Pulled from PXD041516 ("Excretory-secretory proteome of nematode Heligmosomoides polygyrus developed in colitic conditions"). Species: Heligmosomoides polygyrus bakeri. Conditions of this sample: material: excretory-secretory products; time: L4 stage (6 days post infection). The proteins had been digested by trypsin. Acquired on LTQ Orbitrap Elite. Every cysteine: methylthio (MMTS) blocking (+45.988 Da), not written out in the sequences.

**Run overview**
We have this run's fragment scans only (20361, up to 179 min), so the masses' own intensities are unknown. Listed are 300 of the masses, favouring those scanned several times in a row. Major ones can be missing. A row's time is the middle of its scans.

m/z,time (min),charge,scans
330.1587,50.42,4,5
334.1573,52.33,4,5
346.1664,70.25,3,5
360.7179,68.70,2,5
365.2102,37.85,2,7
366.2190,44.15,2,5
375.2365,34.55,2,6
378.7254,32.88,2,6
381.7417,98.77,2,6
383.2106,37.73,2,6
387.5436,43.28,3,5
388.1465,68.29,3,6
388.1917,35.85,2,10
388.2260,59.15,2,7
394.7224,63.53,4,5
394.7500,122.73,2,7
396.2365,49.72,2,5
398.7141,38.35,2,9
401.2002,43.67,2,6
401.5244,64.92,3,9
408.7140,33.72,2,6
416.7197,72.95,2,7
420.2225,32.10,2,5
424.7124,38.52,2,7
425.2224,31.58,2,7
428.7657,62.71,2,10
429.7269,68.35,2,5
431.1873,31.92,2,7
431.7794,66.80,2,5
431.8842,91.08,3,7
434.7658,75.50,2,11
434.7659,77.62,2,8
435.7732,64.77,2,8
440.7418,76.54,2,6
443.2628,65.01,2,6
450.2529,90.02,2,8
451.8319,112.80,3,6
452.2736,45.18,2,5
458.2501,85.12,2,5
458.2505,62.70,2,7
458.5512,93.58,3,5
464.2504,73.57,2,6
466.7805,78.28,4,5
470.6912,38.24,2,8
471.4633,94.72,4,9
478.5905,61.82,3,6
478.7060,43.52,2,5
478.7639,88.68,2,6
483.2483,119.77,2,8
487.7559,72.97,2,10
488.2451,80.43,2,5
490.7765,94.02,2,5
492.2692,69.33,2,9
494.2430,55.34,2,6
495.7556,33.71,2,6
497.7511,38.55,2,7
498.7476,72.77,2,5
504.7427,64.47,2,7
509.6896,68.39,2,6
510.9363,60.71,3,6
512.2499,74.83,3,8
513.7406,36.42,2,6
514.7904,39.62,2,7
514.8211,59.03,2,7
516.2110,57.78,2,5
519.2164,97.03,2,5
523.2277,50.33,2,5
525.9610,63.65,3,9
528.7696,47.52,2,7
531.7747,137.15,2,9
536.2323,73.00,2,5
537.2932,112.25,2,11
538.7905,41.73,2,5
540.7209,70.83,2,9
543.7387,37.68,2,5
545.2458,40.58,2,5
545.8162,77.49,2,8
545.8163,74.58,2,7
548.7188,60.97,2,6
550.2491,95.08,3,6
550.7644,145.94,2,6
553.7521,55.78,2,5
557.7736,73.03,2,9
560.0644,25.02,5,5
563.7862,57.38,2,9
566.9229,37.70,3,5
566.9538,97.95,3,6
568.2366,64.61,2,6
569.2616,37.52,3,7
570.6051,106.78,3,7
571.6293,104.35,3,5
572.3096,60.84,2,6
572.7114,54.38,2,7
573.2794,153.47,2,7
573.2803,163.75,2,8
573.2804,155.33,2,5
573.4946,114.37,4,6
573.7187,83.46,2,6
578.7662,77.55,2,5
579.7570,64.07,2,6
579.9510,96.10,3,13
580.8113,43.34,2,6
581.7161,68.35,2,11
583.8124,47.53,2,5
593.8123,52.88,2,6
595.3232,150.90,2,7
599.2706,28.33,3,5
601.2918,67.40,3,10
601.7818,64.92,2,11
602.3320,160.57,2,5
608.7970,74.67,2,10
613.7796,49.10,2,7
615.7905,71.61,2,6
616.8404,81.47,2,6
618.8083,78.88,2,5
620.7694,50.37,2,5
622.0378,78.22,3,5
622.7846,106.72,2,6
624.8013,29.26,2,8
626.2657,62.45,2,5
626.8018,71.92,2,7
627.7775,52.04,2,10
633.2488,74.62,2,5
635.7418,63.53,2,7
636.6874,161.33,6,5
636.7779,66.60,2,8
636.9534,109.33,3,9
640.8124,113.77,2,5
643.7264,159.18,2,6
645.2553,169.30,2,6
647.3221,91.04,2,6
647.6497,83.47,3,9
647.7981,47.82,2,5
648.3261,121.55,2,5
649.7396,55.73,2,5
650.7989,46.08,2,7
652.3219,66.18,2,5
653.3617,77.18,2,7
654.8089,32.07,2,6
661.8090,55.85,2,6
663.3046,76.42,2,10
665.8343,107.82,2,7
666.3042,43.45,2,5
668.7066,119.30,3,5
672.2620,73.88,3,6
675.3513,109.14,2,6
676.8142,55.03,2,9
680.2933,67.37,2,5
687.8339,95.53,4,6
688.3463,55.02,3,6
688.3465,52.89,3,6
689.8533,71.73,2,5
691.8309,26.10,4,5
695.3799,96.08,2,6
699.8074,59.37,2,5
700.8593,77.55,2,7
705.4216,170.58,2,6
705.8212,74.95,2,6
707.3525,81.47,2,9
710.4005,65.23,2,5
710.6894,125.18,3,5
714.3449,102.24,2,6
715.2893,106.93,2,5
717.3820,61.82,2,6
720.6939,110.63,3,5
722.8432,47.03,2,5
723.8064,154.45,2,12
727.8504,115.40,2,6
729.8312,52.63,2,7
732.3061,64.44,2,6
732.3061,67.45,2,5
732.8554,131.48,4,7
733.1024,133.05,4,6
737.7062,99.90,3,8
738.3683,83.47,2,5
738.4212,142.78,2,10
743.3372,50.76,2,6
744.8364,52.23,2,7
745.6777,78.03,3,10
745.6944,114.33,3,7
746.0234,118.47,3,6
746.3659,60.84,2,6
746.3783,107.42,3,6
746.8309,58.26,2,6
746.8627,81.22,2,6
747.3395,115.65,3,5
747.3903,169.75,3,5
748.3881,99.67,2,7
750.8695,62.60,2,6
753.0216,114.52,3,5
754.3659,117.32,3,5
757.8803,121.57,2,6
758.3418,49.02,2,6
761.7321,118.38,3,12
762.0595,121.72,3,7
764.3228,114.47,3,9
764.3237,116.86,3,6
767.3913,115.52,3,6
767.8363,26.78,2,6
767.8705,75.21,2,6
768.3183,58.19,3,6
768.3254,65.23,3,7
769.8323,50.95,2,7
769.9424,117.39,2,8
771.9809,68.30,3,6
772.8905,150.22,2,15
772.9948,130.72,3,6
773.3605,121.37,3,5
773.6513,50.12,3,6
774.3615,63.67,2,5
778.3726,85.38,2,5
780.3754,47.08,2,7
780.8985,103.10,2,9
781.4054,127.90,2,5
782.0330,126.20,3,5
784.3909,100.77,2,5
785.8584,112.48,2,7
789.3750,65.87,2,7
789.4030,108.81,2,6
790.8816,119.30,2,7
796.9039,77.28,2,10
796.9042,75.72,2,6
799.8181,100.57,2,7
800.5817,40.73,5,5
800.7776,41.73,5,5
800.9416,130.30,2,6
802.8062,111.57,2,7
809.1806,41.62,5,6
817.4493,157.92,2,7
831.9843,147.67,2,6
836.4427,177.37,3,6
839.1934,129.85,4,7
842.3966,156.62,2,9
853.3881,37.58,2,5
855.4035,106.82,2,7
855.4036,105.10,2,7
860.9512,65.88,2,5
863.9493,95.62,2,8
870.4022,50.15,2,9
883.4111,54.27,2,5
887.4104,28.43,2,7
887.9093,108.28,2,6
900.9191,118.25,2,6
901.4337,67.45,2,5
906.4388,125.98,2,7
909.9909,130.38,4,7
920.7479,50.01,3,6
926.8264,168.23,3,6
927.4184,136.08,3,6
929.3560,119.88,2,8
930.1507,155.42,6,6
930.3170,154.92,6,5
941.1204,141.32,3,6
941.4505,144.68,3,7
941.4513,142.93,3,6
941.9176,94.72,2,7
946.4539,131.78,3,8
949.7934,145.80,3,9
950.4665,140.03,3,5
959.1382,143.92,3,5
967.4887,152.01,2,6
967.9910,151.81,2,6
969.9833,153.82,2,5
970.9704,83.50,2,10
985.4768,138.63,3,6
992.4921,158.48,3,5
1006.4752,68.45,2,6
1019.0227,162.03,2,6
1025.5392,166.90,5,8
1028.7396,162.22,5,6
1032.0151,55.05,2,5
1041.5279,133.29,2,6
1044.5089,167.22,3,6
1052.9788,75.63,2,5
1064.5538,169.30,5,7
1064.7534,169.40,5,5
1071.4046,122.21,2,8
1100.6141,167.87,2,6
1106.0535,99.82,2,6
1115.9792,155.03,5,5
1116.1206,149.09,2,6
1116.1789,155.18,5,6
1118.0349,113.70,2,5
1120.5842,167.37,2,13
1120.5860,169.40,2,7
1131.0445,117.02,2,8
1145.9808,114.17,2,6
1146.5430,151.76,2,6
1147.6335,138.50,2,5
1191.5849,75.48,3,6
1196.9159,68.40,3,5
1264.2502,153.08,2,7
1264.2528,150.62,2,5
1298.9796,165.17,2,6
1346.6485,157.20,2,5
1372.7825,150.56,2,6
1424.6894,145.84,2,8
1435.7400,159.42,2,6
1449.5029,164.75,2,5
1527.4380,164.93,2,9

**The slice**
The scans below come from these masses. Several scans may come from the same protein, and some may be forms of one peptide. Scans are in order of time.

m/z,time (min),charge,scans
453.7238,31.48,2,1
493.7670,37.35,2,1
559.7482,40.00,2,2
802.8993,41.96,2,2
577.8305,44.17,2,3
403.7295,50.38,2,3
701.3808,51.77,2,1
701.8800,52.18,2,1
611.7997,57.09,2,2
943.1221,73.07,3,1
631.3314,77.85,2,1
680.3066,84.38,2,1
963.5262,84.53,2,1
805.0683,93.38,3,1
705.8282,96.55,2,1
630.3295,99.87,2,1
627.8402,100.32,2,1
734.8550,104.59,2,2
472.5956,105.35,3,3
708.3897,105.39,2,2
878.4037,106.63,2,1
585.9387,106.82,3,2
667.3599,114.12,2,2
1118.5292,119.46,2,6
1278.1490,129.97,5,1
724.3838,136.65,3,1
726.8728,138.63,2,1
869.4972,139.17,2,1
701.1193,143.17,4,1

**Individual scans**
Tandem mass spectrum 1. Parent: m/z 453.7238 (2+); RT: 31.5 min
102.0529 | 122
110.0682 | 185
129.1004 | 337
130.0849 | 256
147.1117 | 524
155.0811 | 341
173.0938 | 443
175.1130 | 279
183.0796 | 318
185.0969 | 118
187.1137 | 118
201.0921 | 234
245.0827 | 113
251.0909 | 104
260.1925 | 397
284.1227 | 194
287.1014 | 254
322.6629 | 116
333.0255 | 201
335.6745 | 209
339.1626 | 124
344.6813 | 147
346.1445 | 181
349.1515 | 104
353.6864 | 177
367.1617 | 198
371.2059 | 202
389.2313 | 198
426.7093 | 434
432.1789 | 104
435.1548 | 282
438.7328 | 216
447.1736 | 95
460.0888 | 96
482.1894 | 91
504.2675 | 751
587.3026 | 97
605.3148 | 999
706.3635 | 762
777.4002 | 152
Annotated peaks: 147.1117: y1 +K | 504.2675: y4 +DEL | 605.3148: y5 +T | 706.3635: y6 +T | 353.6864: y6++ | 777.4002: y7 +A | 130.0849: y1-NH3 | 587.3026: y5-H2O | 344.6813: y6-H2O++ | 183.0796: b2-H2O | 284.1227: b3-H2O | 102.0529: a1 | 173.0938: a2 | 447.1736: int TTDE
Candidate sequences:
- EATTDELK: 0.99

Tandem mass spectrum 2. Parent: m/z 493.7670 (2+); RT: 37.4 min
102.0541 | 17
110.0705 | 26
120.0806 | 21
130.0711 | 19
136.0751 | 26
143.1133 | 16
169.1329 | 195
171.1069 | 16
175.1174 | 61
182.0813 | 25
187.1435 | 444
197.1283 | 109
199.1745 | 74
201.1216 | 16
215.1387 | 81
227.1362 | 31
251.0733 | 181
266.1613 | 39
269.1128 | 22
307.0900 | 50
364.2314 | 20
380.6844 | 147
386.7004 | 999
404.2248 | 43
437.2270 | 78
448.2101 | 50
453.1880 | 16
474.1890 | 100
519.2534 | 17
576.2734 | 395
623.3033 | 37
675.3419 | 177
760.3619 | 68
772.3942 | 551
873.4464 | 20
Annotated peaks: 175.1174: y1 +R | 404.2248: y3 +QT | 519.2534: y4 +D | 576.2734: y5 +G | 675.3419: y6 +V | 772.3942: y7 +P | 386.7004: y7++ | 215.1387: b2 +TI | 197.1283: b2-H2O | 187.1435: a2
Candidate sequences:
- TIPVGDQTR: 0.98

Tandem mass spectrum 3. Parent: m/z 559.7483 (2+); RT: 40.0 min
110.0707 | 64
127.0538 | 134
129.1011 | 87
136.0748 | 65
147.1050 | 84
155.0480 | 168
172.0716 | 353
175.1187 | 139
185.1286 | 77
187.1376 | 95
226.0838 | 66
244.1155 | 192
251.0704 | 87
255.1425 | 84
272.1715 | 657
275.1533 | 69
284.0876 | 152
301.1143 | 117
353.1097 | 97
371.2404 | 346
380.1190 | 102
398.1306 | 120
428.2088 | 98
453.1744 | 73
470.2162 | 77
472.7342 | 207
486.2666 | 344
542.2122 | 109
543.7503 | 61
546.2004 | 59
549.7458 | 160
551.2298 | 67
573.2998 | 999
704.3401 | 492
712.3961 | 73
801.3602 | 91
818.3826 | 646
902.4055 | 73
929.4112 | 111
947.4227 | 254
Annotated peaks: 175.1187: y1 +R | 272.1715: y2 +P | 371.2404: y3 +V | 486.2666: y4 +D | 573.2998: y5 +S | 704.3401: y6 +M | 818.3826: y7 +N | 947.4227: y8 +E | 172.0716: b2 +GN | 301.1143: b3 +E | 546.2004: b5 +NM | 255.1425: y2-NH3 | 801.3602: y7-NH3 | 929.4112: y8-H2O | 284.0876: b3-NH3 | 398.1306: b4-NH3 | 551.2298: p-NH3++
Candidate sequences:
- GNENMSDVPR: 0.99

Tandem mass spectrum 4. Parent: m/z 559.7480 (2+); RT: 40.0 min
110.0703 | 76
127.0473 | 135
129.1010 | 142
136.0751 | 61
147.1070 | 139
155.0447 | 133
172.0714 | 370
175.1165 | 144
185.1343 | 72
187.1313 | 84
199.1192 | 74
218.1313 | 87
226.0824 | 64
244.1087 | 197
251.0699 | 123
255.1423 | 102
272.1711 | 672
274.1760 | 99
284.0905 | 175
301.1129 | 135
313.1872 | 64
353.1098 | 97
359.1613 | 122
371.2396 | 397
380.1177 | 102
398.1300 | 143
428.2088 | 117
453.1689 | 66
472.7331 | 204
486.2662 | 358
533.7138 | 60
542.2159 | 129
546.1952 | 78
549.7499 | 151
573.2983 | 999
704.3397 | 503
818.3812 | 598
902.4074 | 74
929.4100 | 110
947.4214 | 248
The same precursor as scan 3 and at about the same time. The peaks in common include scan 3's y1, y2, y3, y4, y5, y6, y7 and y8.
Annotated peaks: 175.1165: y1 +R | 272.1711: y2 +P | 371.2396: y3 +V | 486.2662: y4 +D | 573.2983: y5 +S | 704.3397: y6 +M | 818.3812: y7 +N | 947.4214: y8 +E | 172.0714: b2 +GN | 301.1129: b3 +E | 546.1952: b5 +NM | 255.1423: y2-NH3 | 929.4100: y8-H2O | 155.0447: b2-NH3 | 284.0905: b3-NH3 | 398.1300: b4-NH3
Candidate sequences:
- GNENMSDVPR: 0.99

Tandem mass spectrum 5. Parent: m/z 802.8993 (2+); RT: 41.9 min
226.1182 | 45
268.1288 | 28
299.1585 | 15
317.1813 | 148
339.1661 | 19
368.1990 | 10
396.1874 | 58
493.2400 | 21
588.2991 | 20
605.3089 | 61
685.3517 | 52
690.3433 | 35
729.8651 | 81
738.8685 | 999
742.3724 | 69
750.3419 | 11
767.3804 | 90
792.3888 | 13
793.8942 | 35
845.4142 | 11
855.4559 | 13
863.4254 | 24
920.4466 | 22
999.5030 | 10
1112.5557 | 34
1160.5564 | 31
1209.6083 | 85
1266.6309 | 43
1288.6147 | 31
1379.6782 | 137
Annotated peaks: 317.1813: y3 +P[Oxidation]GK | 588.2991: y6 +P[Oxidation]GT | 685.3517: y7 +P | 742.3724: y8 +G | 855.4559: y9 +I | 999.5030: y11 +GS | 1112.5557: y12 +P[Oxidation] | 1209.6083: y13 +P | 605.3089: y13++ | 1266.6309: y14 +G | 1379.6782: y15 +P[Oxidation] | 690.3433: y15++ | 738.8685: y16++ +P | 767.3804: y17++ +G | 226.1182: b3 +AGP | 339.1661: b4 +P[Oxidation] | 396.1874: b5 +G | 493.2400: b6 +P | 750.3419: b9 +P[Oxidation]GS | 863.4254: b10 +I | 920.4466: b11 +G | 1288.6147: b15 | 729.8651: y16-H2O++ | 845.4142: b10-H2O | 793.8942: p-H2O++ | 268.1288: int GPP[Oxidation]
Candidate sequences:
- AGPP[Oxidation]GPP[Oxidation]GSIGPP[Oxidation]GTP[Oxidation]GK: 0.75

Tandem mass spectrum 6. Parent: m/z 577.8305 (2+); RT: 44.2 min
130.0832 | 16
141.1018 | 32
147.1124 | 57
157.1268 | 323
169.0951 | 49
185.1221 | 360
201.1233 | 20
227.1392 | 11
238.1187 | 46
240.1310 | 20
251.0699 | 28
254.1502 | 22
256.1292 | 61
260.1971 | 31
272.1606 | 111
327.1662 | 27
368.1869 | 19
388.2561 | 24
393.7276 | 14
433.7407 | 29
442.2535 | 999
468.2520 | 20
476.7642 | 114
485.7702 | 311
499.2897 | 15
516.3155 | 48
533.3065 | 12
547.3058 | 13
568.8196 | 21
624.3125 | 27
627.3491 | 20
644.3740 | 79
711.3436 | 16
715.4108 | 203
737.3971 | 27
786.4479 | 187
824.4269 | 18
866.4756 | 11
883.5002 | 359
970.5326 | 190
Annotated peaks: 147.1124: y1 +K | 260.1971: y2 +L | 388.2561: y3 +Q | 516.3155: y4 +Q | 644.3740: y5 +Q | 715.4108: y6 +A | 786.4479: y7 +A | 393.7276: y7++ | 883.5002: y8 +P | 442.2535: y8++ | 970.5326: y9 +S | 485.7702: y9++ | 272.1606: b3 +ALS | 499.2897: y4-NH3 | 627.3491: y5-NH3 | 866.4756: y8-NH3 | 433.7407: y8-NH3++ | 476.7642: y9-H2O++ | 533.3065: y10-H2O++ | 254.1502: b3-H2O | 568.8196: p-H2O++ | 201.1233: int LS | 238.1187: int SPA-H2O | 256.1292: int SPA | 327.1662: int SPAA | 624.3125: int PAAQQQ
Candidate sequences:
- ALSPAAQQQLK: 0.99

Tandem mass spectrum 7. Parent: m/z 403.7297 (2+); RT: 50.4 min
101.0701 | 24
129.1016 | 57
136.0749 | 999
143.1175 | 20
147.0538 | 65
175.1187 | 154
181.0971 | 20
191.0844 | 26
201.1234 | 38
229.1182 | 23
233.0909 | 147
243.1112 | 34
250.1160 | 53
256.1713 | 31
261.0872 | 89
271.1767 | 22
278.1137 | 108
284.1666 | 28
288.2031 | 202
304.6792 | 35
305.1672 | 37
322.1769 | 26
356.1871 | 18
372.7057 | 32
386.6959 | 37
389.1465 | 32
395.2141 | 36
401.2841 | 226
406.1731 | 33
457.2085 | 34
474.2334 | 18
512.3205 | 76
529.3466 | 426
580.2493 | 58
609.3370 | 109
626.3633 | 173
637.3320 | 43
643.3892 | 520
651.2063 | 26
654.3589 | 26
Annotated peaks: 175.1187: y1 +R | 288.2031: y2 +L | 401.2841: y3 +I | 529.3466: y5 +AG | 278.1137: b2 +NY | 406.1731: b4 +AG | 271.1767: y2-NH3 | 512.3205: y5-NH3 | 261.0872: b2-NH3 | 389.1465: b4-NH3 | 250.1160: a2 | 395.2141: p-NH3++ | 136.0749: Imm-Y
Candidate sequences:
- NYAGILR: 0.85

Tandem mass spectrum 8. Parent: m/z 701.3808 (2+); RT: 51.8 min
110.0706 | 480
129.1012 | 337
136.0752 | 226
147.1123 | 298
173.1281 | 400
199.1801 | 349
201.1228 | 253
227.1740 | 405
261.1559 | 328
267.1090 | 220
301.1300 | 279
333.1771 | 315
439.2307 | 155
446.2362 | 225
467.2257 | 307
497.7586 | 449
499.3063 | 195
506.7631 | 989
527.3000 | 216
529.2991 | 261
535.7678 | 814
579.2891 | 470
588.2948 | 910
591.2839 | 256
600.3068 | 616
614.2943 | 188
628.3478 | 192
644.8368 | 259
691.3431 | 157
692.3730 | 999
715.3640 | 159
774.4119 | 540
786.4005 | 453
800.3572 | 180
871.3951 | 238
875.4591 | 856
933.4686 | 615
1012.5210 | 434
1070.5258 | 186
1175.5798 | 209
Annotated peaks: 147.1123: y1 +K | 261.1559: y2 +N | 446.2362: y4 +GQ | 774.4119: y8 | 875.4591: y9 +T | 1012.5210: y10 +H | 506.7631: y10++ | 1175.5798: y11 +Y | 588.2948: y11++ | 644.8368: y12++ +L | 227.1740: b2 +LL | 527.3000: b4 +YH | 628.3478: b5 +T | 129.1012: y1-H2O | 497.7586: y10-H2O++ | 579.2891: y11-H2O++ | 199.1801: a2 | 499.3063: a4 | 692.3730: p-H2O++ | 301.1300: int YH | 110.0706: Imm-H | 136.0752: Imm-Y
Candidate sequences:
- LLYHTGGTLGQNK: 0.99
Likely also present: TVEHFADAPVGEK (2+), giving 201.1228: b2 | 333.1771: y3 | 467.2257: b4 | 529.2991: y5 | 614.2943: b5 | 715.3640: y7 | 786.4005: y8 | 800.3572: b7 | 871.3951: b8 | 933.4686: y9 | 1070.5258: y10

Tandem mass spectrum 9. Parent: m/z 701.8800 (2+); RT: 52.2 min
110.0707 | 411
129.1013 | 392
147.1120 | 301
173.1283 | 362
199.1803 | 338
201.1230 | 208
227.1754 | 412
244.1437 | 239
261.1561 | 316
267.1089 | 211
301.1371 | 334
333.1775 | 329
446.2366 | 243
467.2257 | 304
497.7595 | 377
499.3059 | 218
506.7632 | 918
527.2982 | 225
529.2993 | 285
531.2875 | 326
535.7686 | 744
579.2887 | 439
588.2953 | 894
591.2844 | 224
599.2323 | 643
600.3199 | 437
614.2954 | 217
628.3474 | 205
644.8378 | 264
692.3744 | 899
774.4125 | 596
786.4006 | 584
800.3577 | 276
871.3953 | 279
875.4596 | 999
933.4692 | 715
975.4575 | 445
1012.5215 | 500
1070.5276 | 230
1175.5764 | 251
Annotated peaks: 147.1120: y1 +K | 261.1561: y2 +N | 446.2366: y4 +GQ | 774.4125: y8 | 875.4596: y9 +T | 1012.5215: y10 +H | 506.7632: y10++ | 1175.5764: y11 +Y | 588.2953: y11++ | 644.8378: y12++ +L | 227.1754: b2 +LL | 527.2982: b4 +YH | 628.3474: b5 +T | 129.1013: y1-H2O | 497.7595: y10-H2O++ | 579.2887: y11-H2O++ | 199.1803: a2 | 499.3059: a4 | 692.3744: p-H2O++ | 110.0707: Imm-H
Candidate sequences:
- LLYHTGGTLGQNK as its M+1 isotope: 0.99

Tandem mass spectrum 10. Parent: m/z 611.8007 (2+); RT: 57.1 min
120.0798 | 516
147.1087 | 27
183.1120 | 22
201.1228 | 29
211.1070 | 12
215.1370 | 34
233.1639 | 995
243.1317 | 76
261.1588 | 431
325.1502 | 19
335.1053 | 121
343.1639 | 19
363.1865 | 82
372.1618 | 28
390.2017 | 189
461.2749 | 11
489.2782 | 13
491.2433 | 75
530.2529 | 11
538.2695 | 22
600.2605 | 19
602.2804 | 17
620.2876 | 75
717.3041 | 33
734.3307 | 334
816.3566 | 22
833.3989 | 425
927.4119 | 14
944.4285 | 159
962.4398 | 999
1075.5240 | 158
Annotated peaks: 363.1865: y3 +TDK | 491.2433: y4 +Q | 620.2876: y5 +E | 734.3307: y6 +N | 833.3989: y7 +V | 962.4398: y8 +E | 1075.5240: y9 +L | 538.2695: y9++ | 261.1588: b2 +FL | 390.2017: b3 +E | 602.2804: y5-H2O | 717.3041: y6-NH3 | 944.4285: b8-NH3 | 233.1639: a2 | 215.1370: int LE-CO | 243.1317: int LE | 120.0798: Imm-F
Candidate sequences:
- FLEVNEQTDK: 0.99

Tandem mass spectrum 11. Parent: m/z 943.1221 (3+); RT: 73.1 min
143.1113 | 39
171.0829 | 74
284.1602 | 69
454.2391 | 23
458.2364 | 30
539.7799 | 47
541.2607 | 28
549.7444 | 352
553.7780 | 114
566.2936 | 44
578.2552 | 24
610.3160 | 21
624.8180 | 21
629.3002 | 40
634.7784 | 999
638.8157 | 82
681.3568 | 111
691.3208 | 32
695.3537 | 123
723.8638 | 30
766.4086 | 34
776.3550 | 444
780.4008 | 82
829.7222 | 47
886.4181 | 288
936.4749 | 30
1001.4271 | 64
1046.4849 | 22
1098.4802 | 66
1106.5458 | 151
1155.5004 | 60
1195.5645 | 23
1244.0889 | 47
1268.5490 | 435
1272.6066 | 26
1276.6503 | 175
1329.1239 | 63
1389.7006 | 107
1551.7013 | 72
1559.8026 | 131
Annotated peaks: 458.2364: y4 | 629.3002: y6 +GN | 1001.4271: y10 | 1098.4802: y11 +P | 549.7444: y11++ | 1155.5004: y12 +G | 578.2552: y12++ | 1268.5490: y13 +P[Oxidation] | 634.7784: y13++ | 691.3208: y14++ +L | 1551.7013: y16 +P[Oxidation]G | 776.3550: y16++ | 1046.4849: y22++ | 1195.5645: y25++ +P[Oxidation]GK | 1244.0889: y26++ +P | 1272.6066: y27++ +G | 1329.1239: y28++ +P[Oxidation] | 886.4181: y28+++ | 284.1602: b3 +GLP[Oxidation] | 1276.6503: b14 | 1389.7006: b15 +P[Oxidation] | 695.3537: b15++ | 723.8638: b16++ +G | 1559.8026: b17 +L | 780.4008: b17++ | 541.2607: int P[Oxidation]GVDGV | 566.2936: int P[Oxidation]GPP[Oxidation]GK
Candidate sequences:
- GLP[Oxidation]GPP[Oxidation]GKP[Oxidation]GVDGVP[Oxidation]GLP[Oxidation]GPP[Oxidation]GSDGNPGER: 0.40

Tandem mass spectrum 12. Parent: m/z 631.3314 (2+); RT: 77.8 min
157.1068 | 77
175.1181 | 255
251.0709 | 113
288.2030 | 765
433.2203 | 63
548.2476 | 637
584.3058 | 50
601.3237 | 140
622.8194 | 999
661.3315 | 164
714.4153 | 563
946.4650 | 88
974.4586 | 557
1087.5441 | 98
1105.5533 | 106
Annotated peaks: 175.1181: y1 +R | 288.2030: y2 +I | 714.4153: y6 | 1105.5533: y9 +FED | 433.2203: b3 +RFE | 548.2476: b4 +D | 661.3315: b5 +I | 974.4586: b8 +PSE | 1087.5441: b9 +I | 157.1068: y1-H2O | 584.3058: y5-NH3 | 946.4650: a8 | 622.8194: p-NH3++
Candidate sequences:
- RFEDIPSEIR: 0.99

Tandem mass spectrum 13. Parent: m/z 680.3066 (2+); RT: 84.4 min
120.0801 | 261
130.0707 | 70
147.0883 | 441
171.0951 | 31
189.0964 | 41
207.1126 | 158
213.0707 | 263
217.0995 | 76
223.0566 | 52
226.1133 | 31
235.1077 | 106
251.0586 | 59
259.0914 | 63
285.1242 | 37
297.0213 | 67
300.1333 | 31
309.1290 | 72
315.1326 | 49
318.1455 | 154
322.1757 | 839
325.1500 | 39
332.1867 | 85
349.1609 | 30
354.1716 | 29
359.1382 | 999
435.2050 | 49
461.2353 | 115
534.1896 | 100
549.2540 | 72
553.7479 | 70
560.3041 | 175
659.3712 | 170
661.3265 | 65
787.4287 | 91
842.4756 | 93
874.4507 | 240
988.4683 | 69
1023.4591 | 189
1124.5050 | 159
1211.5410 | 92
Annotated peaks: 461.2353: y4 | 560.3041: y5 +V | 659.3712: y6 +V | 787.4287: y7 +Q | 1023.4591: y9 +CS | 1124.5050: y10 +T | 1211.5410: y11 +S | 235.1077: b2 +FS | 553.7479: y10-H2O++ | 217.0995: b2-H2O | 318.1455: b3-H2O | 207.1126: a2 | 120.0801: Imm-F
Candidate sequences:
- FSTCSQVVENAK as its M+1 isotope: 0.99

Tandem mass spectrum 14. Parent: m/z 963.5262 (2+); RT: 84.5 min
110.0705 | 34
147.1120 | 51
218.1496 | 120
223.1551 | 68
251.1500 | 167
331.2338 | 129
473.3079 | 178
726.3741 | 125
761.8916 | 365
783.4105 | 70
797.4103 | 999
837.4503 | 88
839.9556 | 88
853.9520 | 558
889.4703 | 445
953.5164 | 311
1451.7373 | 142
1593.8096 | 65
Annotated peaks: 147.1120: y1 +K | 218.1496: y2 +A | 331.2338: y3 +L | 473.3079: y5 +AA | 837.4503: y17++ | 251.1500: b2 +HL | 1451.7373: b14 | 726.3741: b14++ | 761.8916: b15++ +A | 1593.8096: b16 +A | 797.4103: b16++ | 853.9520: b17++ +L | 889.4703: b18++ +A | 223.1551: a2 | 953.5164: p-H2O++ | 110.0705: Imm-H
Candidate sequences:
- HLLAGQRPSAASFDAALAK as its M+2 isotope: 0.90

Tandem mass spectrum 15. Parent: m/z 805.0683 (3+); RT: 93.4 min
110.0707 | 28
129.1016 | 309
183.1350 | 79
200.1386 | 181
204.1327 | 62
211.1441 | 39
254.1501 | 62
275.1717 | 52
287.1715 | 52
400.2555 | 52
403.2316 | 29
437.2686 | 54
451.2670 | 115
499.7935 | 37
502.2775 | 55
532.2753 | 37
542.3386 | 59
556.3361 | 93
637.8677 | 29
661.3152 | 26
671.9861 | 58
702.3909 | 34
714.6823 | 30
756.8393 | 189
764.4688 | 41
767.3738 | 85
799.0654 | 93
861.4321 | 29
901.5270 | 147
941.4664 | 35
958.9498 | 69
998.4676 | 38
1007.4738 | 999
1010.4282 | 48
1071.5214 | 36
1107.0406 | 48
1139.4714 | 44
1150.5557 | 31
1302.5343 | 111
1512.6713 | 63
Annotated peaks: 204.1327: y2 +GK | 275.1717: y3 +A | 403.2316: y4 +Q | 532.2753: y5 +E | 661.3152: y6 +E | 861.4321: y8 +SL | 1010.4282: y9 +C | 1139.4714: y10 +E | 1302.5343: y11 +Y | 1512.6713: y13 +PI | 756.8393: y13++ | 958.9498: y17++ | 1007.4738: y18++ +P | 1071.5214: y19++ +K | 714.6823: y19+++ | 1107.0406: y20++ +A | 1150.5557: y21++ +S | 767.3738: y21+++ | 400.2555: b4 | 764.4688: b8 | 901.5270: b9 +H | 451.2670: b9++ | 499.7935: b10++ +P | 556.3361: b11++ +I | 637.8677: b12++ +Y | 702.3909: b13++ +E | 941.4664: b17++ | 129.1016: y1-H2O | 998.4676: y18-H2O++ | 254.1501: b3-H2O | 799.0654: p-H2O+++ | 200.1386: int AK | 211.1441: int PL | 287.1715: int SAK | 502.2775: int PPLGH | 110.0707: Imm-H
Candidate sequences:
- LSAKPPLGHPIYECSLEEQAGK: 0.99

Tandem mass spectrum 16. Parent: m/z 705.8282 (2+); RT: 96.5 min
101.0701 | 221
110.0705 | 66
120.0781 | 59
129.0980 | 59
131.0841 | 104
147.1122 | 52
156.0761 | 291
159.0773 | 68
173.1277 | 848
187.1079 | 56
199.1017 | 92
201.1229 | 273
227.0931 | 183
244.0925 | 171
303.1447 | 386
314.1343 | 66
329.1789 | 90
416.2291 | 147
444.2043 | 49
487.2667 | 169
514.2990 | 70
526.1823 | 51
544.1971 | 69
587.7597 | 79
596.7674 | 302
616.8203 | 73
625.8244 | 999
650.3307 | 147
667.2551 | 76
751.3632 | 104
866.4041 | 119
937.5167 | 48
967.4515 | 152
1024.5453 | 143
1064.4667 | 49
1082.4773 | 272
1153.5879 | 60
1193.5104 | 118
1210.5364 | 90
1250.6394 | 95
Annotated peaks: 156.0761: y1 +H | 303.1447: y2 +F | 416.2291: y3 +I | 487.2667: y4 +A | 650.3307: y5 +Y | 866.4041: y7 +DT | 967.4515: y8 +T | 1082.4773: y9 +D | 1210.5364: y10 +Q | 201.1229: b2 +SL | 329.1789: b3 +Q | 444.2043: b4 +D | 1064.4667: y9-H2O | 1193.5104: y10-NH3 | 596.7674: y10-H2O++ | 173.1277: a2 | 244.0925: int QD | 101.0701: Imm-Q | 110.0705: Imm-H
Candidate sequences:
- SLQDTDTYAIFH: 0.99

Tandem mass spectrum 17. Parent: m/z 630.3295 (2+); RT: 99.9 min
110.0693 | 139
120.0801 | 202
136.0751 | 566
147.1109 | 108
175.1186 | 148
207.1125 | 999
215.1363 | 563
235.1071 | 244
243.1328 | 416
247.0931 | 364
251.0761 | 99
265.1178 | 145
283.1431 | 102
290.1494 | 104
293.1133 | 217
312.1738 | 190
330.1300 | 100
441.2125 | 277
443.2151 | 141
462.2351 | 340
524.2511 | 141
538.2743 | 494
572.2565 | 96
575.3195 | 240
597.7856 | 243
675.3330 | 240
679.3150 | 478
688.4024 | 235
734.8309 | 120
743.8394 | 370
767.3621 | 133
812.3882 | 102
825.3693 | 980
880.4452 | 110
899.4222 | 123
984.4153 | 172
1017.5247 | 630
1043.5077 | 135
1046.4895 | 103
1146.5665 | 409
Annotated peaks: 147.1109: y1 +K | 462.2351: y3 +WE | 575.3195: y4 +I | 688.4024: y5 +I | 1017.5247: y8 +DDV | 1146.5665: y9 +E | 243.1328: b2 +IE | 572.2565: b5 +DDV | 215.1363: a2 | 330.1300: int DDV | 443.2151: int DDVI
Candidate sequences:
- IEDDVIIWEK: 0.95

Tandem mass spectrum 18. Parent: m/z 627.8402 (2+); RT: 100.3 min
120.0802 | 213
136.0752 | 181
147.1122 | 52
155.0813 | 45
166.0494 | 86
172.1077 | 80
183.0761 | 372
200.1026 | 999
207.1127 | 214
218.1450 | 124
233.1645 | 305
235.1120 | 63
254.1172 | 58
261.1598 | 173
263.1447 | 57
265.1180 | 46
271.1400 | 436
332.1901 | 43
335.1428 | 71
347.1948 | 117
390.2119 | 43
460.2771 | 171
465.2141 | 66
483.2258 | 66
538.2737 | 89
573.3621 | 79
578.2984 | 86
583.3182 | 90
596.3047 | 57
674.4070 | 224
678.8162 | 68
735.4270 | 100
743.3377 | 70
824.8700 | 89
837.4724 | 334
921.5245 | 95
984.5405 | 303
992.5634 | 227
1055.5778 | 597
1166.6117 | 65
Annotated peaks: 147.1122: y1 +K | 347.1948: y3 +EA | 460.2771: y4 +I | 573.3621: y5 +I | 674.4070: y6 +T | 837.4724: y7 +Y | 984.5405: y8 +F | 1055.5778: y9 +A | 200.1026: b2 +AQ | 271.1400: b3 +A | 1166.6117: y10-NH3 | 583.3182: y10-H2O++ | 183.0761: b2-NH3 | 254.1172: b3-NH3 | 172.1077: a2 | 265.1180: int YT | 483.2258: int AFYT | 120.0802: Imm-F | 136.0752: Imm-Y
Candidate sequences:
- AQAFYTIIEAK: 0.99

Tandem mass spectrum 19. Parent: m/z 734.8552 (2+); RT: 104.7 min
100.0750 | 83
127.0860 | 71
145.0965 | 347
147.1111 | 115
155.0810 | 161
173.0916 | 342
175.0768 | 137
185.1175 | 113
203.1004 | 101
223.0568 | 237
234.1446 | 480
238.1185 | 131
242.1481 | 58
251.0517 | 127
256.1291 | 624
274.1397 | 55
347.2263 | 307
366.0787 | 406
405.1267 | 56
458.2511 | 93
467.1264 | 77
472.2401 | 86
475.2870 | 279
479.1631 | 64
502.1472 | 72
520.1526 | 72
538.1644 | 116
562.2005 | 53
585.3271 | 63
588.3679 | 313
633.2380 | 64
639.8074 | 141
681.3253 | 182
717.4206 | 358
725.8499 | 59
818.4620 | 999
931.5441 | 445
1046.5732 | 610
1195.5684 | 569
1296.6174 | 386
Annotated peaks: 147.1111: y1 +K | 234.1446: y2 +S | 347.2263: y3 +I | 475.2870: y4 +Q | 588.3679: y5 +L | 717.4206: y6 +E | 818.4620: y7 +T | 931.5441: y8 +L | 1046.5732: y9 +D | 1195.5684: y10 +C | 1296.6174: y11 +T | 173.0916: b2 +AT | 274.1397: b3 +T | 538.1644: b5 +CD | 639.8074: y11-H2O++ | 155.0810: b2-H2O | 256.1291: b3-H2O | 405.1267: b4-H2O | 520.1526: b5-H2O | 633.2380: b6-H2O | 145.0965: a2 | 725.8499: p-H2O++ | 203.1004: int TT | 223.0568: int TC-CO | 242.1481: int LQ | 251.0517: int TC | 366.0787: int TCD | 467.1264: int TTCD | 472.2401: int TELQ | 479.1631: int TCDL
Candidate sequences:
- ATTCDLTELQISK: 0.99

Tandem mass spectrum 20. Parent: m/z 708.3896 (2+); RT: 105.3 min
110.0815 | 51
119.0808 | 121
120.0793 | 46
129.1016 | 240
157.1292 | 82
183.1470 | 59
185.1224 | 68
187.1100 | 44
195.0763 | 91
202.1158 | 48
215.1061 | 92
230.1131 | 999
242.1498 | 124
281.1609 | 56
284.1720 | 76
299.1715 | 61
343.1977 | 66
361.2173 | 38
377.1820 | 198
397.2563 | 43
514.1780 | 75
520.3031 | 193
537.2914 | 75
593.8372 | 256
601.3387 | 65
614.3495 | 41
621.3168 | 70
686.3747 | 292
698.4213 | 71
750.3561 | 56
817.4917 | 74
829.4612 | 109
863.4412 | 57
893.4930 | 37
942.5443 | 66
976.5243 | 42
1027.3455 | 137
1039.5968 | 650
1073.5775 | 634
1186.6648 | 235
Annotated peaks: 284.1720: y2 +HK | 397.2563: y3 +I | 698.4213: y6 +TSI | 829.4612: y7 +M | 942.5443: y8 +I | 1039.5968: y9 +P | 520.3031: y9++ | 1186.6648: y10 +F | 593.8372: y10++ | 230.1131: b2 +TQ | 377.1820: b3 +F | 129.1016: y1-H2O | 202.1158: a2 | 120.0793: Imm-F
Candidate sequences:
- TQFPIMTSIIHK: 0.99

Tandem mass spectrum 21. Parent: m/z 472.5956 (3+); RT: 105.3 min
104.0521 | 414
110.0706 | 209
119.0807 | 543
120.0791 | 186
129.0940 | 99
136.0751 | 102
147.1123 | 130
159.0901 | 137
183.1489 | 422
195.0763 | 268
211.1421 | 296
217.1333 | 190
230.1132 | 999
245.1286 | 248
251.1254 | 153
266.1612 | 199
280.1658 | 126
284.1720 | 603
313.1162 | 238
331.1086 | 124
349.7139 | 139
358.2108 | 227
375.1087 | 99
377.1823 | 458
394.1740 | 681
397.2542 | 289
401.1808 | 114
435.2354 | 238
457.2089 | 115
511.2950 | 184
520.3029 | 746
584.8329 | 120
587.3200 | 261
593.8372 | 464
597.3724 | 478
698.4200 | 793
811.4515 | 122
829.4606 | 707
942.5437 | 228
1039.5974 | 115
The same neutral mass as scan 20, in a different charge state and at about the same time. Shared peaks include scan 20's y2, y3, y6, y7, y8, y9, y9++ and y10++.
Annotated peaks: 147.1123: y1 +K | 284.1720: y2 +H | 397.2542: y3 +I | 597.3724: y5 +SI | 698.4200: y6 +T | 349.7139: y6++ | 829.4606: y7 +M | 942.5437: y8 +I | 1039.5974: y9 +P | 520.3029: y9++ | 593.8372: y10++ +F | 230.1132: b2 +TQ | 377.1823: b3 +F | 587.3200: b5 +PI | 266.1612: y2-H2O | 811.4515: y7-H2O | 511.2950: y9-H2O++ | 584.8329: y10-H2O++ | 457.2089: b4-NH3 | 183.1489: int PI-CO | 211.1421: int PI | 217.1333: int FP-CO | 245.1286: int FP | 358.2108: int FPI | 104.0521: Imm-M | 110.0706: Imm-H | 120.0791: Imm-F
Candidate sequences:
- TQFPIMTSIIHK: 0.99

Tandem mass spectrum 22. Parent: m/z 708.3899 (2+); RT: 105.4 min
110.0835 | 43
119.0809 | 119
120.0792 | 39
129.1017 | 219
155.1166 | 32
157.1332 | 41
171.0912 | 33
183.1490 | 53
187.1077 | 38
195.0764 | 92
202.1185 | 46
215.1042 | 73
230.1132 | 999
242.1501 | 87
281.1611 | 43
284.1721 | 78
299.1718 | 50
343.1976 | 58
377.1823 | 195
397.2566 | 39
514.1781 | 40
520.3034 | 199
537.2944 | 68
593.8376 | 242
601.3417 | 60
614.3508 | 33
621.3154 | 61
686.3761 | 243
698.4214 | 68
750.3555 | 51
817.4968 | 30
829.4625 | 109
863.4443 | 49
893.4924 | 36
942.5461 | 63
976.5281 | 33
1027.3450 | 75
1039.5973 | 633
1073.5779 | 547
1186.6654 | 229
The same neutral mass as scan 21, at another charge and at about the same time. Recurring here: that scan's y2, y3, y6, y7, y8, y9, y9++ and y10++.
Annotated peaks: 284.1721: y2 +HK | 397.2566: y3 +I | 698.4214: y6 +TSI | 829.4625: y7 +M | 942.5461: y8 +I | 1039.5973: y9 +P | 520.3034: y9++ | 1186.6654: y10 +F | 593.8376: y10++ | 230.1132: b2 +TQ | 377.1823: b3 +F | 129.1017: y1-H2O | 202.1185: a2 | 120.0792: Imm-F
Candidate sequences:
- TQFPIMTSIIHK: 0.99

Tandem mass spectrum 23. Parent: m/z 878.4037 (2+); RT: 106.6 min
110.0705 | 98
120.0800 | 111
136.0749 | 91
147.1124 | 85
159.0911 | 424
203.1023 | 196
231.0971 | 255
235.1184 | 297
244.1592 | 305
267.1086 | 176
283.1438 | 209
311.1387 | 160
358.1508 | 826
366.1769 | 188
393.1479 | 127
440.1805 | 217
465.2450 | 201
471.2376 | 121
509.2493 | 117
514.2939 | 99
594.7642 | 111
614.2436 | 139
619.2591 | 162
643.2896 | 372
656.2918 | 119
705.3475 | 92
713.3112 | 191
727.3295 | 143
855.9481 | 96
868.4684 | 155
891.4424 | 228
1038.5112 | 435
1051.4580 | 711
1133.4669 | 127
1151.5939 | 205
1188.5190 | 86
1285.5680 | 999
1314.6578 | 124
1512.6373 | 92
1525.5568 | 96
Annotated peaks: 147.1124: y1 +K | 619.2591: y5 | 1051.4580: y9 | 1188.5190: y10 +H | 594.7642: y10++ | 1285.5680: y11 +P | 643.2896: y11++ | 358.1508: b3 +GNW | 471.2376: b4 +I | 705.3475: b6 +PH | 1512.6373: b13 | 235.1184: int PH | 110.0705: Imm-H | 120.0800: Imm-F | 159.0911: Imm-W
Candidate sequences:
- GNWIPHPSTFPECPK: 0.99

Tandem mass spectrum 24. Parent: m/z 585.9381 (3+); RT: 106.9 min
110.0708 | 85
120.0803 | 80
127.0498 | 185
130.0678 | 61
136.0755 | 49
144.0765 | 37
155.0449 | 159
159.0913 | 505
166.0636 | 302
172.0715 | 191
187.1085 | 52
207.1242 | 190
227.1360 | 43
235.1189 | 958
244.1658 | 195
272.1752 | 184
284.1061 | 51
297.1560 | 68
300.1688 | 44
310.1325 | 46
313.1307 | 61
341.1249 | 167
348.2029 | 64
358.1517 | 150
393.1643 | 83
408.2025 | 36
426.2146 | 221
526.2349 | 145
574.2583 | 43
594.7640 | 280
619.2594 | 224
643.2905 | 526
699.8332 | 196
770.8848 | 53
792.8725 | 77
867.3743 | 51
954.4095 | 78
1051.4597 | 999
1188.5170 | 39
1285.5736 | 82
Same neutral mass as scan 23, in a different charge state and at about the same time. Shared peaks include that scan's b3, y5, y9, y10, y10++, y11 and y11++.
Annotated peaks: 244.1658: y2 +PK | 393.1643: y3 +C | 619.2594: y5 +PE | 310.1325: y5++ | 867.3743: y7 +TF | 954.4095: y8 +S | 1051.4597: y9 +P | 526.2349: y9++ | 1188.5170: y10 +H | 594.7640: y10++ | 1285.5736: y11 +P | 643.2905: y11++ | 699.8332: y12++ +I | 792.8725: y13++ +W | 172.0715: b2 +GN | 358.1517: b3 +W | 155.0449: b2-NH3 | 341.1249: b3-NH3 | 144.0765: a2 | 207.1242: int PH-CO | 235.1189: int PH | 272.1752: int WI-CO | 300.1688: int WI | 348.2029: int IPH | 110.0708: Imm-H | 120.0803: Imm-F | 159.0913: Imm-W
Candidate sequences:
- GNWIPHPSTFPECPK: 0.99

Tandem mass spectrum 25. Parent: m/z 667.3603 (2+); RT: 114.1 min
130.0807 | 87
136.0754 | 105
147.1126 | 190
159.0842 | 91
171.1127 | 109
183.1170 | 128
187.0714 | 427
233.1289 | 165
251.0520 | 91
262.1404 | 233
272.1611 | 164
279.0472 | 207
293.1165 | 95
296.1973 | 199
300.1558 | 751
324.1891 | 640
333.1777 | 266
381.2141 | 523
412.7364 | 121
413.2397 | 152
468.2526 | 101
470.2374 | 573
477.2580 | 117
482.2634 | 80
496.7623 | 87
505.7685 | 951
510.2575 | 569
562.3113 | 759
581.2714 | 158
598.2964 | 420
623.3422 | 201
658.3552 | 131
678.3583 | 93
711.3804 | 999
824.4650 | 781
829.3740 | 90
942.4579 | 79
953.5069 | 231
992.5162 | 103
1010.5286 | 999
Annotated peaks: 147.1126: y1 +K | 262.1404: y2 +D | 333.1777: y3 +A | 470.2374: y4 +H | 598.2964: y5 +Q | 711.3804: y6 +L | 824.4650: y7 +I | 412.7364: y7++ | 953.5069: y8 +E | 477.2580: y8++ | 1010.5286: y9 +G | 505.7685: y9++ | 562.3113: y10++ +I | 324.1891: b3 +[Gln->pyro-Glu]-QVI | 381.2141: b4 +G | 510.2575: b5 +E | 623.3422: b6 +I | 581.2714: y5-NH3 | 468.2526: y8-H2O++ | 992.5162: y9-H2O | 496.7623: y9-H2O++ | 296.1973: a3 | 482.2634: a5 | 658.3552: p-H2O++ | 171.1127: int IG | 187.0714: int GE | 300.1558: int IGE | 413.2397: int IGEI
Candidate sequences:
- [Gln->pyro-Glu]-QVIGEILQHADK: 0.99

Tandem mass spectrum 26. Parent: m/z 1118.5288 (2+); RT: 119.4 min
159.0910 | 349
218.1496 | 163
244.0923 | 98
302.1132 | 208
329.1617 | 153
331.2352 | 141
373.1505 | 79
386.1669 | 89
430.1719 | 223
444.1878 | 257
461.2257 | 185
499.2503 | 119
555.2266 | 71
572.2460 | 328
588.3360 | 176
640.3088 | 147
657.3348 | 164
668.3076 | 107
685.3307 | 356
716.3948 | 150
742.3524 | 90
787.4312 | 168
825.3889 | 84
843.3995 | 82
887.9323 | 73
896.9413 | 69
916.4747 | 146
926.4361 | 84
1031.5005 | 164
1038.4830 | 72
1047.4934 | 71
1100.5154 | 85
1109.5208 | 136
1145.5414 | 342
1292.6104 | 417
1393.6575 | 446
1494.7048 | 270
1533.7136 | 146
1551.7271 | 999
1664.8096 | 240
Annotated peaks: -
Candidate sequences: unidentified

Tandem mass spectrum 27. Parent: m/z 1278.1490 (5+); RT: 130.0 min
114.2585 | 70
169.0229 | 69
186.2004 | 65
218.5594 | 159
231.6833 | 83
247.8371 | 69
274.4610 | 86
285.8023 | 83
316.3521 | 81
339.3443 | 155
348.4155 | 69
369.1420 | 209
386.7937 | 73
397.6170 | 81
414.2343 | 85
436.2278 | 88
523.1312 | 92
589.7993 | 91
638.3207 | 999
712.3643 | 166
Annotated peaks: -
Candidate sequences: none found

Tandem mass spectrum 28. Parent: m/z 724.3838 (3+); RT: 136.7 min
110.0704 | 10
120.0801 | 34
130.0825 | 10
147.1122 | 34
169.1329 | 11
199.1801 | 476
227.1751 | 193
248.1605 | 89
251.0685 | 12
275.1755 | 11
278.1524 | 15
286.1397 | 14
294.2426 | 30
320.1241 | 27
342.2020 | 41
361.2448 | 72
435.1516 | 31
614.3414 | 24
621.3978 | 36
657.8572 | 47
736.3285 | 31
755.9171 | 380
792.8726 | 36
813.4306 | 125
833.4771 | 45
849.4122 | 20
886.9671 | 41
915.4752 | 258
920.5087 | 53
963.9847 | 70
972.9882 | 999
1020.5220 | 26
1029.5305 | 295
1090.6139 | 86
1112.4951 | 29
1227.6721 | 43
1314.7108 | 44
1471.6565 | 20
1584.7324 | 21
Annotated peaks: 147.1122: y1 +K | 248.1605: y2 +T | 361.2448: y3 +L | 621.3978: y5 +FI | 833.4771: y7 +PD | 920.5087: y8 +S | 1090.6139: y10 +GL | 1227.6721: y11 +H | 614.3414: y11++ | 1314.7108: y12 +S | 657.8572: y12++ | 755.9171: y14++ +PV | 813.4306: y15++ +D | 886.9671: y16++ +F | 915.4752: y17++ +G | 972.9882: y18++ +D | 1029.5305: y19++ +L | 227.1751: b2 +IL | 342.2020: b3 +D | 849.4122: b16++ | 963.9847: y18-H2O++ | 1020.5220: y19-H2O++ | 199.1801: a2 | 286.1397: int LDG | 320.1241: int DGF | 435.1516: int DGFD | 110.0704: Imm-H | 120.0801: Imm-F
Candidate sequences:
- ILDGFDPVSHGLSPDFILTK: 0.99

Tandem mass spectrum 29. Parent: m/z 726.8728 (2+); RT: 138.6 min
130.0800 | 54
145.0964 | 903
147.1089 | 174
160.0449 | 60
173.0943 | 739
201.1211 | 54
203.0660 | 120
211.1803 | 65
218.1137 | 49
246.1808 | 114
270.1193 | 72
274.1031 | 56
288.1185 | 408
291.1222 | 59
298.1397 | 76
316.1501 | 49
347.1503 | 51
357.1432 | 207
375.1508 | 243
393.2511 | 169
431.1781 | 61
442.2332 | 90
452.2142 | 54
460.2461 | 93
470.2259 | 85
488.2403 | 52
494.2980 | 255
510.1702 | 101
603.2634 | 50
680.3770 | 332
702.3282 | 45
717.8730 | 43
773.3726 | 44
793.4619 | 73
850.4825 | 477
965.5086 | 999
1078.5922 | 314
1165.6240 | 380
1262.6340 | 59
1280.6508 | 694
Annotated peaks: 246.1808: y2 +VK | 393.2511: y3 +F | 494.2980: y4 +T | 680.3770: y5 +W | 793.4619: y6 +L | 850.4825: y7 +G | 965.5086: y8 +D | 1078.5922: y9 +L | 1165.6240: y10 +S | 1280.6508: y11 +D | 173.0943: b2 +TA | 288.1185: b3 +D | 375.1508: b4 +S | 488.2403: b5 +L | 603.2634: b6 +D | 773.3726: b8 +GL | 1262.6340: y11-H2O | 357.1432: b4-H2O | 470.2259: b5-H2O | 145.0964: a2 | 717.8730: p-H2O++ | 203.0660: int DS | 274.1031: int ADS | 298.1397: int DSL-H2O | 316.1501: int DSL | 431.1781: int DSLD
Candidate sequences:
- TADSLDGLWTFVK: 0.99

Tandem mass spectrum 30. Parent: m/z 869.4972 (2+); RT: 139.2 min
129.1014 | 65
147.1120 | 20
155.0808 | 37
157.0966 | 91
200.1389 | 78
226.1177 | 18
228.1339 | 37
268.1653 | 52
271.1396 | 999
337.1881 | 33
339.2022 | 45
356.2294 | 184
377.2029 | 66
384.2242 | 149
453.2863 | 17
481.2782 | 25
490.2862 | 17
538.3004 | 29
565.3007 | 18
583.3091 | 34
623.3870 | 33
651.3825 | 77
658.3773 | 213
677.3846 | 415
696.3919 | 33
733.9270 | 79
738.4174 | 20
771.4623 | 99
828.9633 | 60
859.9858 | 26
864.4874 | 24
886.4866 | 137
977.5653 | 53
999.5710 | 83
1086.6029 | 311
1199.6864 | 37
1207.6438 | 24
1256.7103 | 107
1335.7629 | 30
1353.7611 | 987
Annotated peaks: 147.1120: y1 +K | 377.2029: y3 +TE | 490.2862: y4 +I | 658.3773: y6 +PA | 771.4623: y7 +L | 886.4866: y8 +D | 999.5710: y9 +I | 1086.6029: y10 +S | 1199.6864: y11 +I | 1256.7103: y12 +G | 1353.7611: y13 +P | 677.3846: y13++ | 733.9270: y14++ +L | 157.0966: b2 +GV | 271.1396: b3 +N | 384.2242: b4 +L | 481.2782: b5 +P | 538.3004: b6 +G | 651.3825: b7 +I | 738.4174: b8 +S | 1335.7629: y13-H2O | 129.1014: a2 | 356.2294: a4 | 623.3870: a7 | 859.9858: p-H2O++ | 155.0808: int PG | 200.1389: int NL-CO | 228.1339: int NL | 268.1653: int LPG | 583.3091: int PGISID
Candidate sequences:
- GVNLPGISIDLPAITEK as its M+1 isotope: 0.99

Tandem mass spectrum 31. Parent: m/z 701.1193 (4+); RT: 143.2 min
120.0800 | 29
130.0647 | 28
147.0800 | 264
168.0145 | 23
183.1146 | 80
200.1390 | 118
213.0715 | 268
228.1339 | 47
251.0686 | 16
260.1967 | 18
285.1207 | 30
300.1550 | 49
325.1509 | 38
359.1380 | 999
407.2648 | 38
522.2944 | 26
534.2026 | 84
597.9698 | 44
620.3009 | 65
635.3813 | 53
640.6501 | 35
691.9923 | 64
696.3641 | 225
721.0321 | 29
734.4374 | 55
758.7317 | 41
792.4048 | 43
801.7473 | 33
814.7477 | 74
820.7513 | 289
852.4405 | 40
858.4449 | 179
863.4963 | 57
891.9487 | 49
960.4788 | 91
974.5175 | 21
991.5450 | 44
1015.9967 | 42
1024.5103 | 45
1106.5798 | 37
Annotated peaks: 260.1967: y2 +LK | 407.2648: y3 +F | 522.2944: y4 +D | 635.3813: y5 +L | 734.4374: y6 +V | 863.4963: y7 +E | 991.5450: y8 +Q | 1106.5798: y9 +D | 891.9487: y15++ | 960.4788: y16++ +H | 640.6501: y16+++ | 1024.5103: y17++ +Q | 721.0321: y18+++ +L | 758.7317: y19+++ +I | 801.7473: y20+++ +E | 820.7513: y21+++ +G | 858.4449: y22+++ +I | 228.1339: b2 +QV | 974.5175: y8-NH3 | 1015.9967: y17-NH3++ | 200.1390: a2 | 696.3641: p-H2O++++ | 300.1550: int IGE | 120.0800: Imm-F
Candidate sequences:
- QVIGEILQHADKFNTDQEVLDFLK as its M+1 isotope: 0.99

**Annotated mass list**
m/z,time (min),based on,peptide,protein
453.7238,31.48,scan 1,EATTDELK,Heat shock protein 70 (A0A183FJF4)
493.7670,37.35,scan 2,TIPVGDQTR,Fumarylacetoacetase (A0A3P8DN73)
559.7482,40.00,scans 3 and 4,GNENMSDVPR,Peptidase_M24 domain-containing protein (A0A183F7B6)
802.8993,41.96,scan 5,AGPP[Oxidation]GPP[Oxidation]GSIGPP[Oxidation]GTP[Oxidation]GK (uncertain),"Col_cuticle_N domain-containing protein (A0A183FTT2), if the peptide is right"
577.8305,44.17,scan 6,ALSPAAQQQLK,Fatty-acid and retinol-binding protein 1 (A0A3P8D9C1)
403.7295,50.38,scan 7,NYAGILR,Beta-glucuronidase (A0A183FZ52)
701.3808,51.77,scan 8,LLYHTGGTLGQNK,Sushi domain-containing protein (A0A183FDI6)
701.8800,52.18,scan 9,LLYHTGGTLGQNK as its M+1 isotope,Sushi domain-containing protein (A0A183FDI6)
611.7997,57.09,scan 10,FLEVNEQTDK,Sushi domain-containing protein (A0A183FDI6)
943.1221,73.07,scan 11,GLP[Oxidation]GPP[Oxidation]GKP[Oxidation]GVDGVP[Oxidation]GLP[Oxidation]GPP[Oxidation]GSDGNPGER (only a guess),"Col_cuticle_N domain-containing protein (A0A183FTT2), if the peptide is right"
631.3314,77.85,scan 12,RFEDIPSEIR,Fatty-acid and retinol-binding protein 1 (A0A3P8D9C1)
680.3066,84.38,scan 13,FSTCSQVVENAK as its M+1 isotope,PAN domain protein (A0A183GCJ4)
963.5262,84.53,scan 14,HLLAGQRPSAASFDAALAK as its M+2 isotope,Fatty-acid and retinol-binding protein 1 (A0A3P8D9C1)
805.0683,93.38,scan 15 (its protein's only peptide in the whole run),LSAKPPLGHPIYECSLEEQAGK,CAP_C domain-containing protein (A0A183FHS4) (rests on one peptide)
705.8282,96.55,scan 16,SLQDTDTYAIFH,Sushi domain-containing protein (A0A183FDI6)
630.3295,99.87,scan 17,IEDDVIIWEK,Peptidase_M24 domain-containing protein (A0A183F7B6)
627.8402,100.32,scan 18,AQAFYTIIEAK,Fatty-acid and retinol-binding protein 1 (A0A3P8D9C1)
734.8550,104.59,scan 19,ATTCDLTELQISK,Sushi domain-containing protein (A0A183FDI6)
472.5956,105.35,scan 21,TQFPIMTSIIHK,Fatty-acid and retinol-binding protein 1 (A0A3P8D9C1)
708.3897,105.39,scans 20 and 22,TQFPIMTSIIHK,Fatty-acid and retinol-binding protein 1 (A0A3P8D9C1)
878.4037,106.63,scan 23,GNWIPHPSTFPECPK,Sushi domain-containing protein (A0A183FDI6)
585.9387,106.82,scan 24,GNWIPHPSTFPECPK,Sushi domain-containing protein (A0A183FDI6)
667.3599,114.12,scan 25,[Gln->pyro-Glu]-QVIGEILQHADK,Fatty-acid and retinol-binding protein 1 (A0A3P8D9C1)
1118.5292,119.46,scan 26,unknown,-
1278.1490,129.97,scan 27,unknown,-
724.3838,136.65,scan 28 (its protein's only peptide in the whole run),ILDGFDPVSHGLSPDFILTK,"Selenide, water dikinase (A0A8L8KGX1) (rests on one peptide)"
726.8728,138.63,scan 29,TADSLDGLWTFVK,Beta-glucuronidase (A0A183FZ52)
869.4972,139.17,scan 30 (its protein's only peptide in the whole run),GVNLPGISIDLPAITEK as its M+1 isotope,Pyruvate kinase (A0A183GFG6) (rests on one peptide)
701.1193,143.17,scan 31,QVIGEILQHADKFNTDQEVLDFLK as its M+1 isotope,Fatty-acid and retinol-binding protein 1 (A0A3P8D9C1)

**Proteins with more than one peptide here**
- Scans 3, 4 and 17: 2 peptides of Peptidase_M24 domain-containing protein (HPBE_LOCUS2059, A0A183F7B6). These scans cover residues 45-64 of its 94 residues.
- Scans 6, 12, 14, 18, 20, 21, 22, 25 and 31: 7 peptides of Fatty-acid and retinol-binding protein 1 (HPBE_LOCUS12591, A0A3P8D9C1). These scans cover residues 22-31, 51-74, 84-94, 134-152 and 159-181 of its 187 residues.
- Scans 7 and 29: 2 peptides of Beta-glucuronidase (HPBE_LOCUS13996, A0A183FZ52). These scans cover residues 28-40 and 204-210 of its 627 residues.
- Scans 8, 9, 10, 16, 19, 23 and 24: 5 peptides of Sushi domain-containing protein (HPBE_LOCUS4313, A0A183FDI6). These scans cover residues 25-36, 55-64, 71-98 and 100-112 of its 156 residues.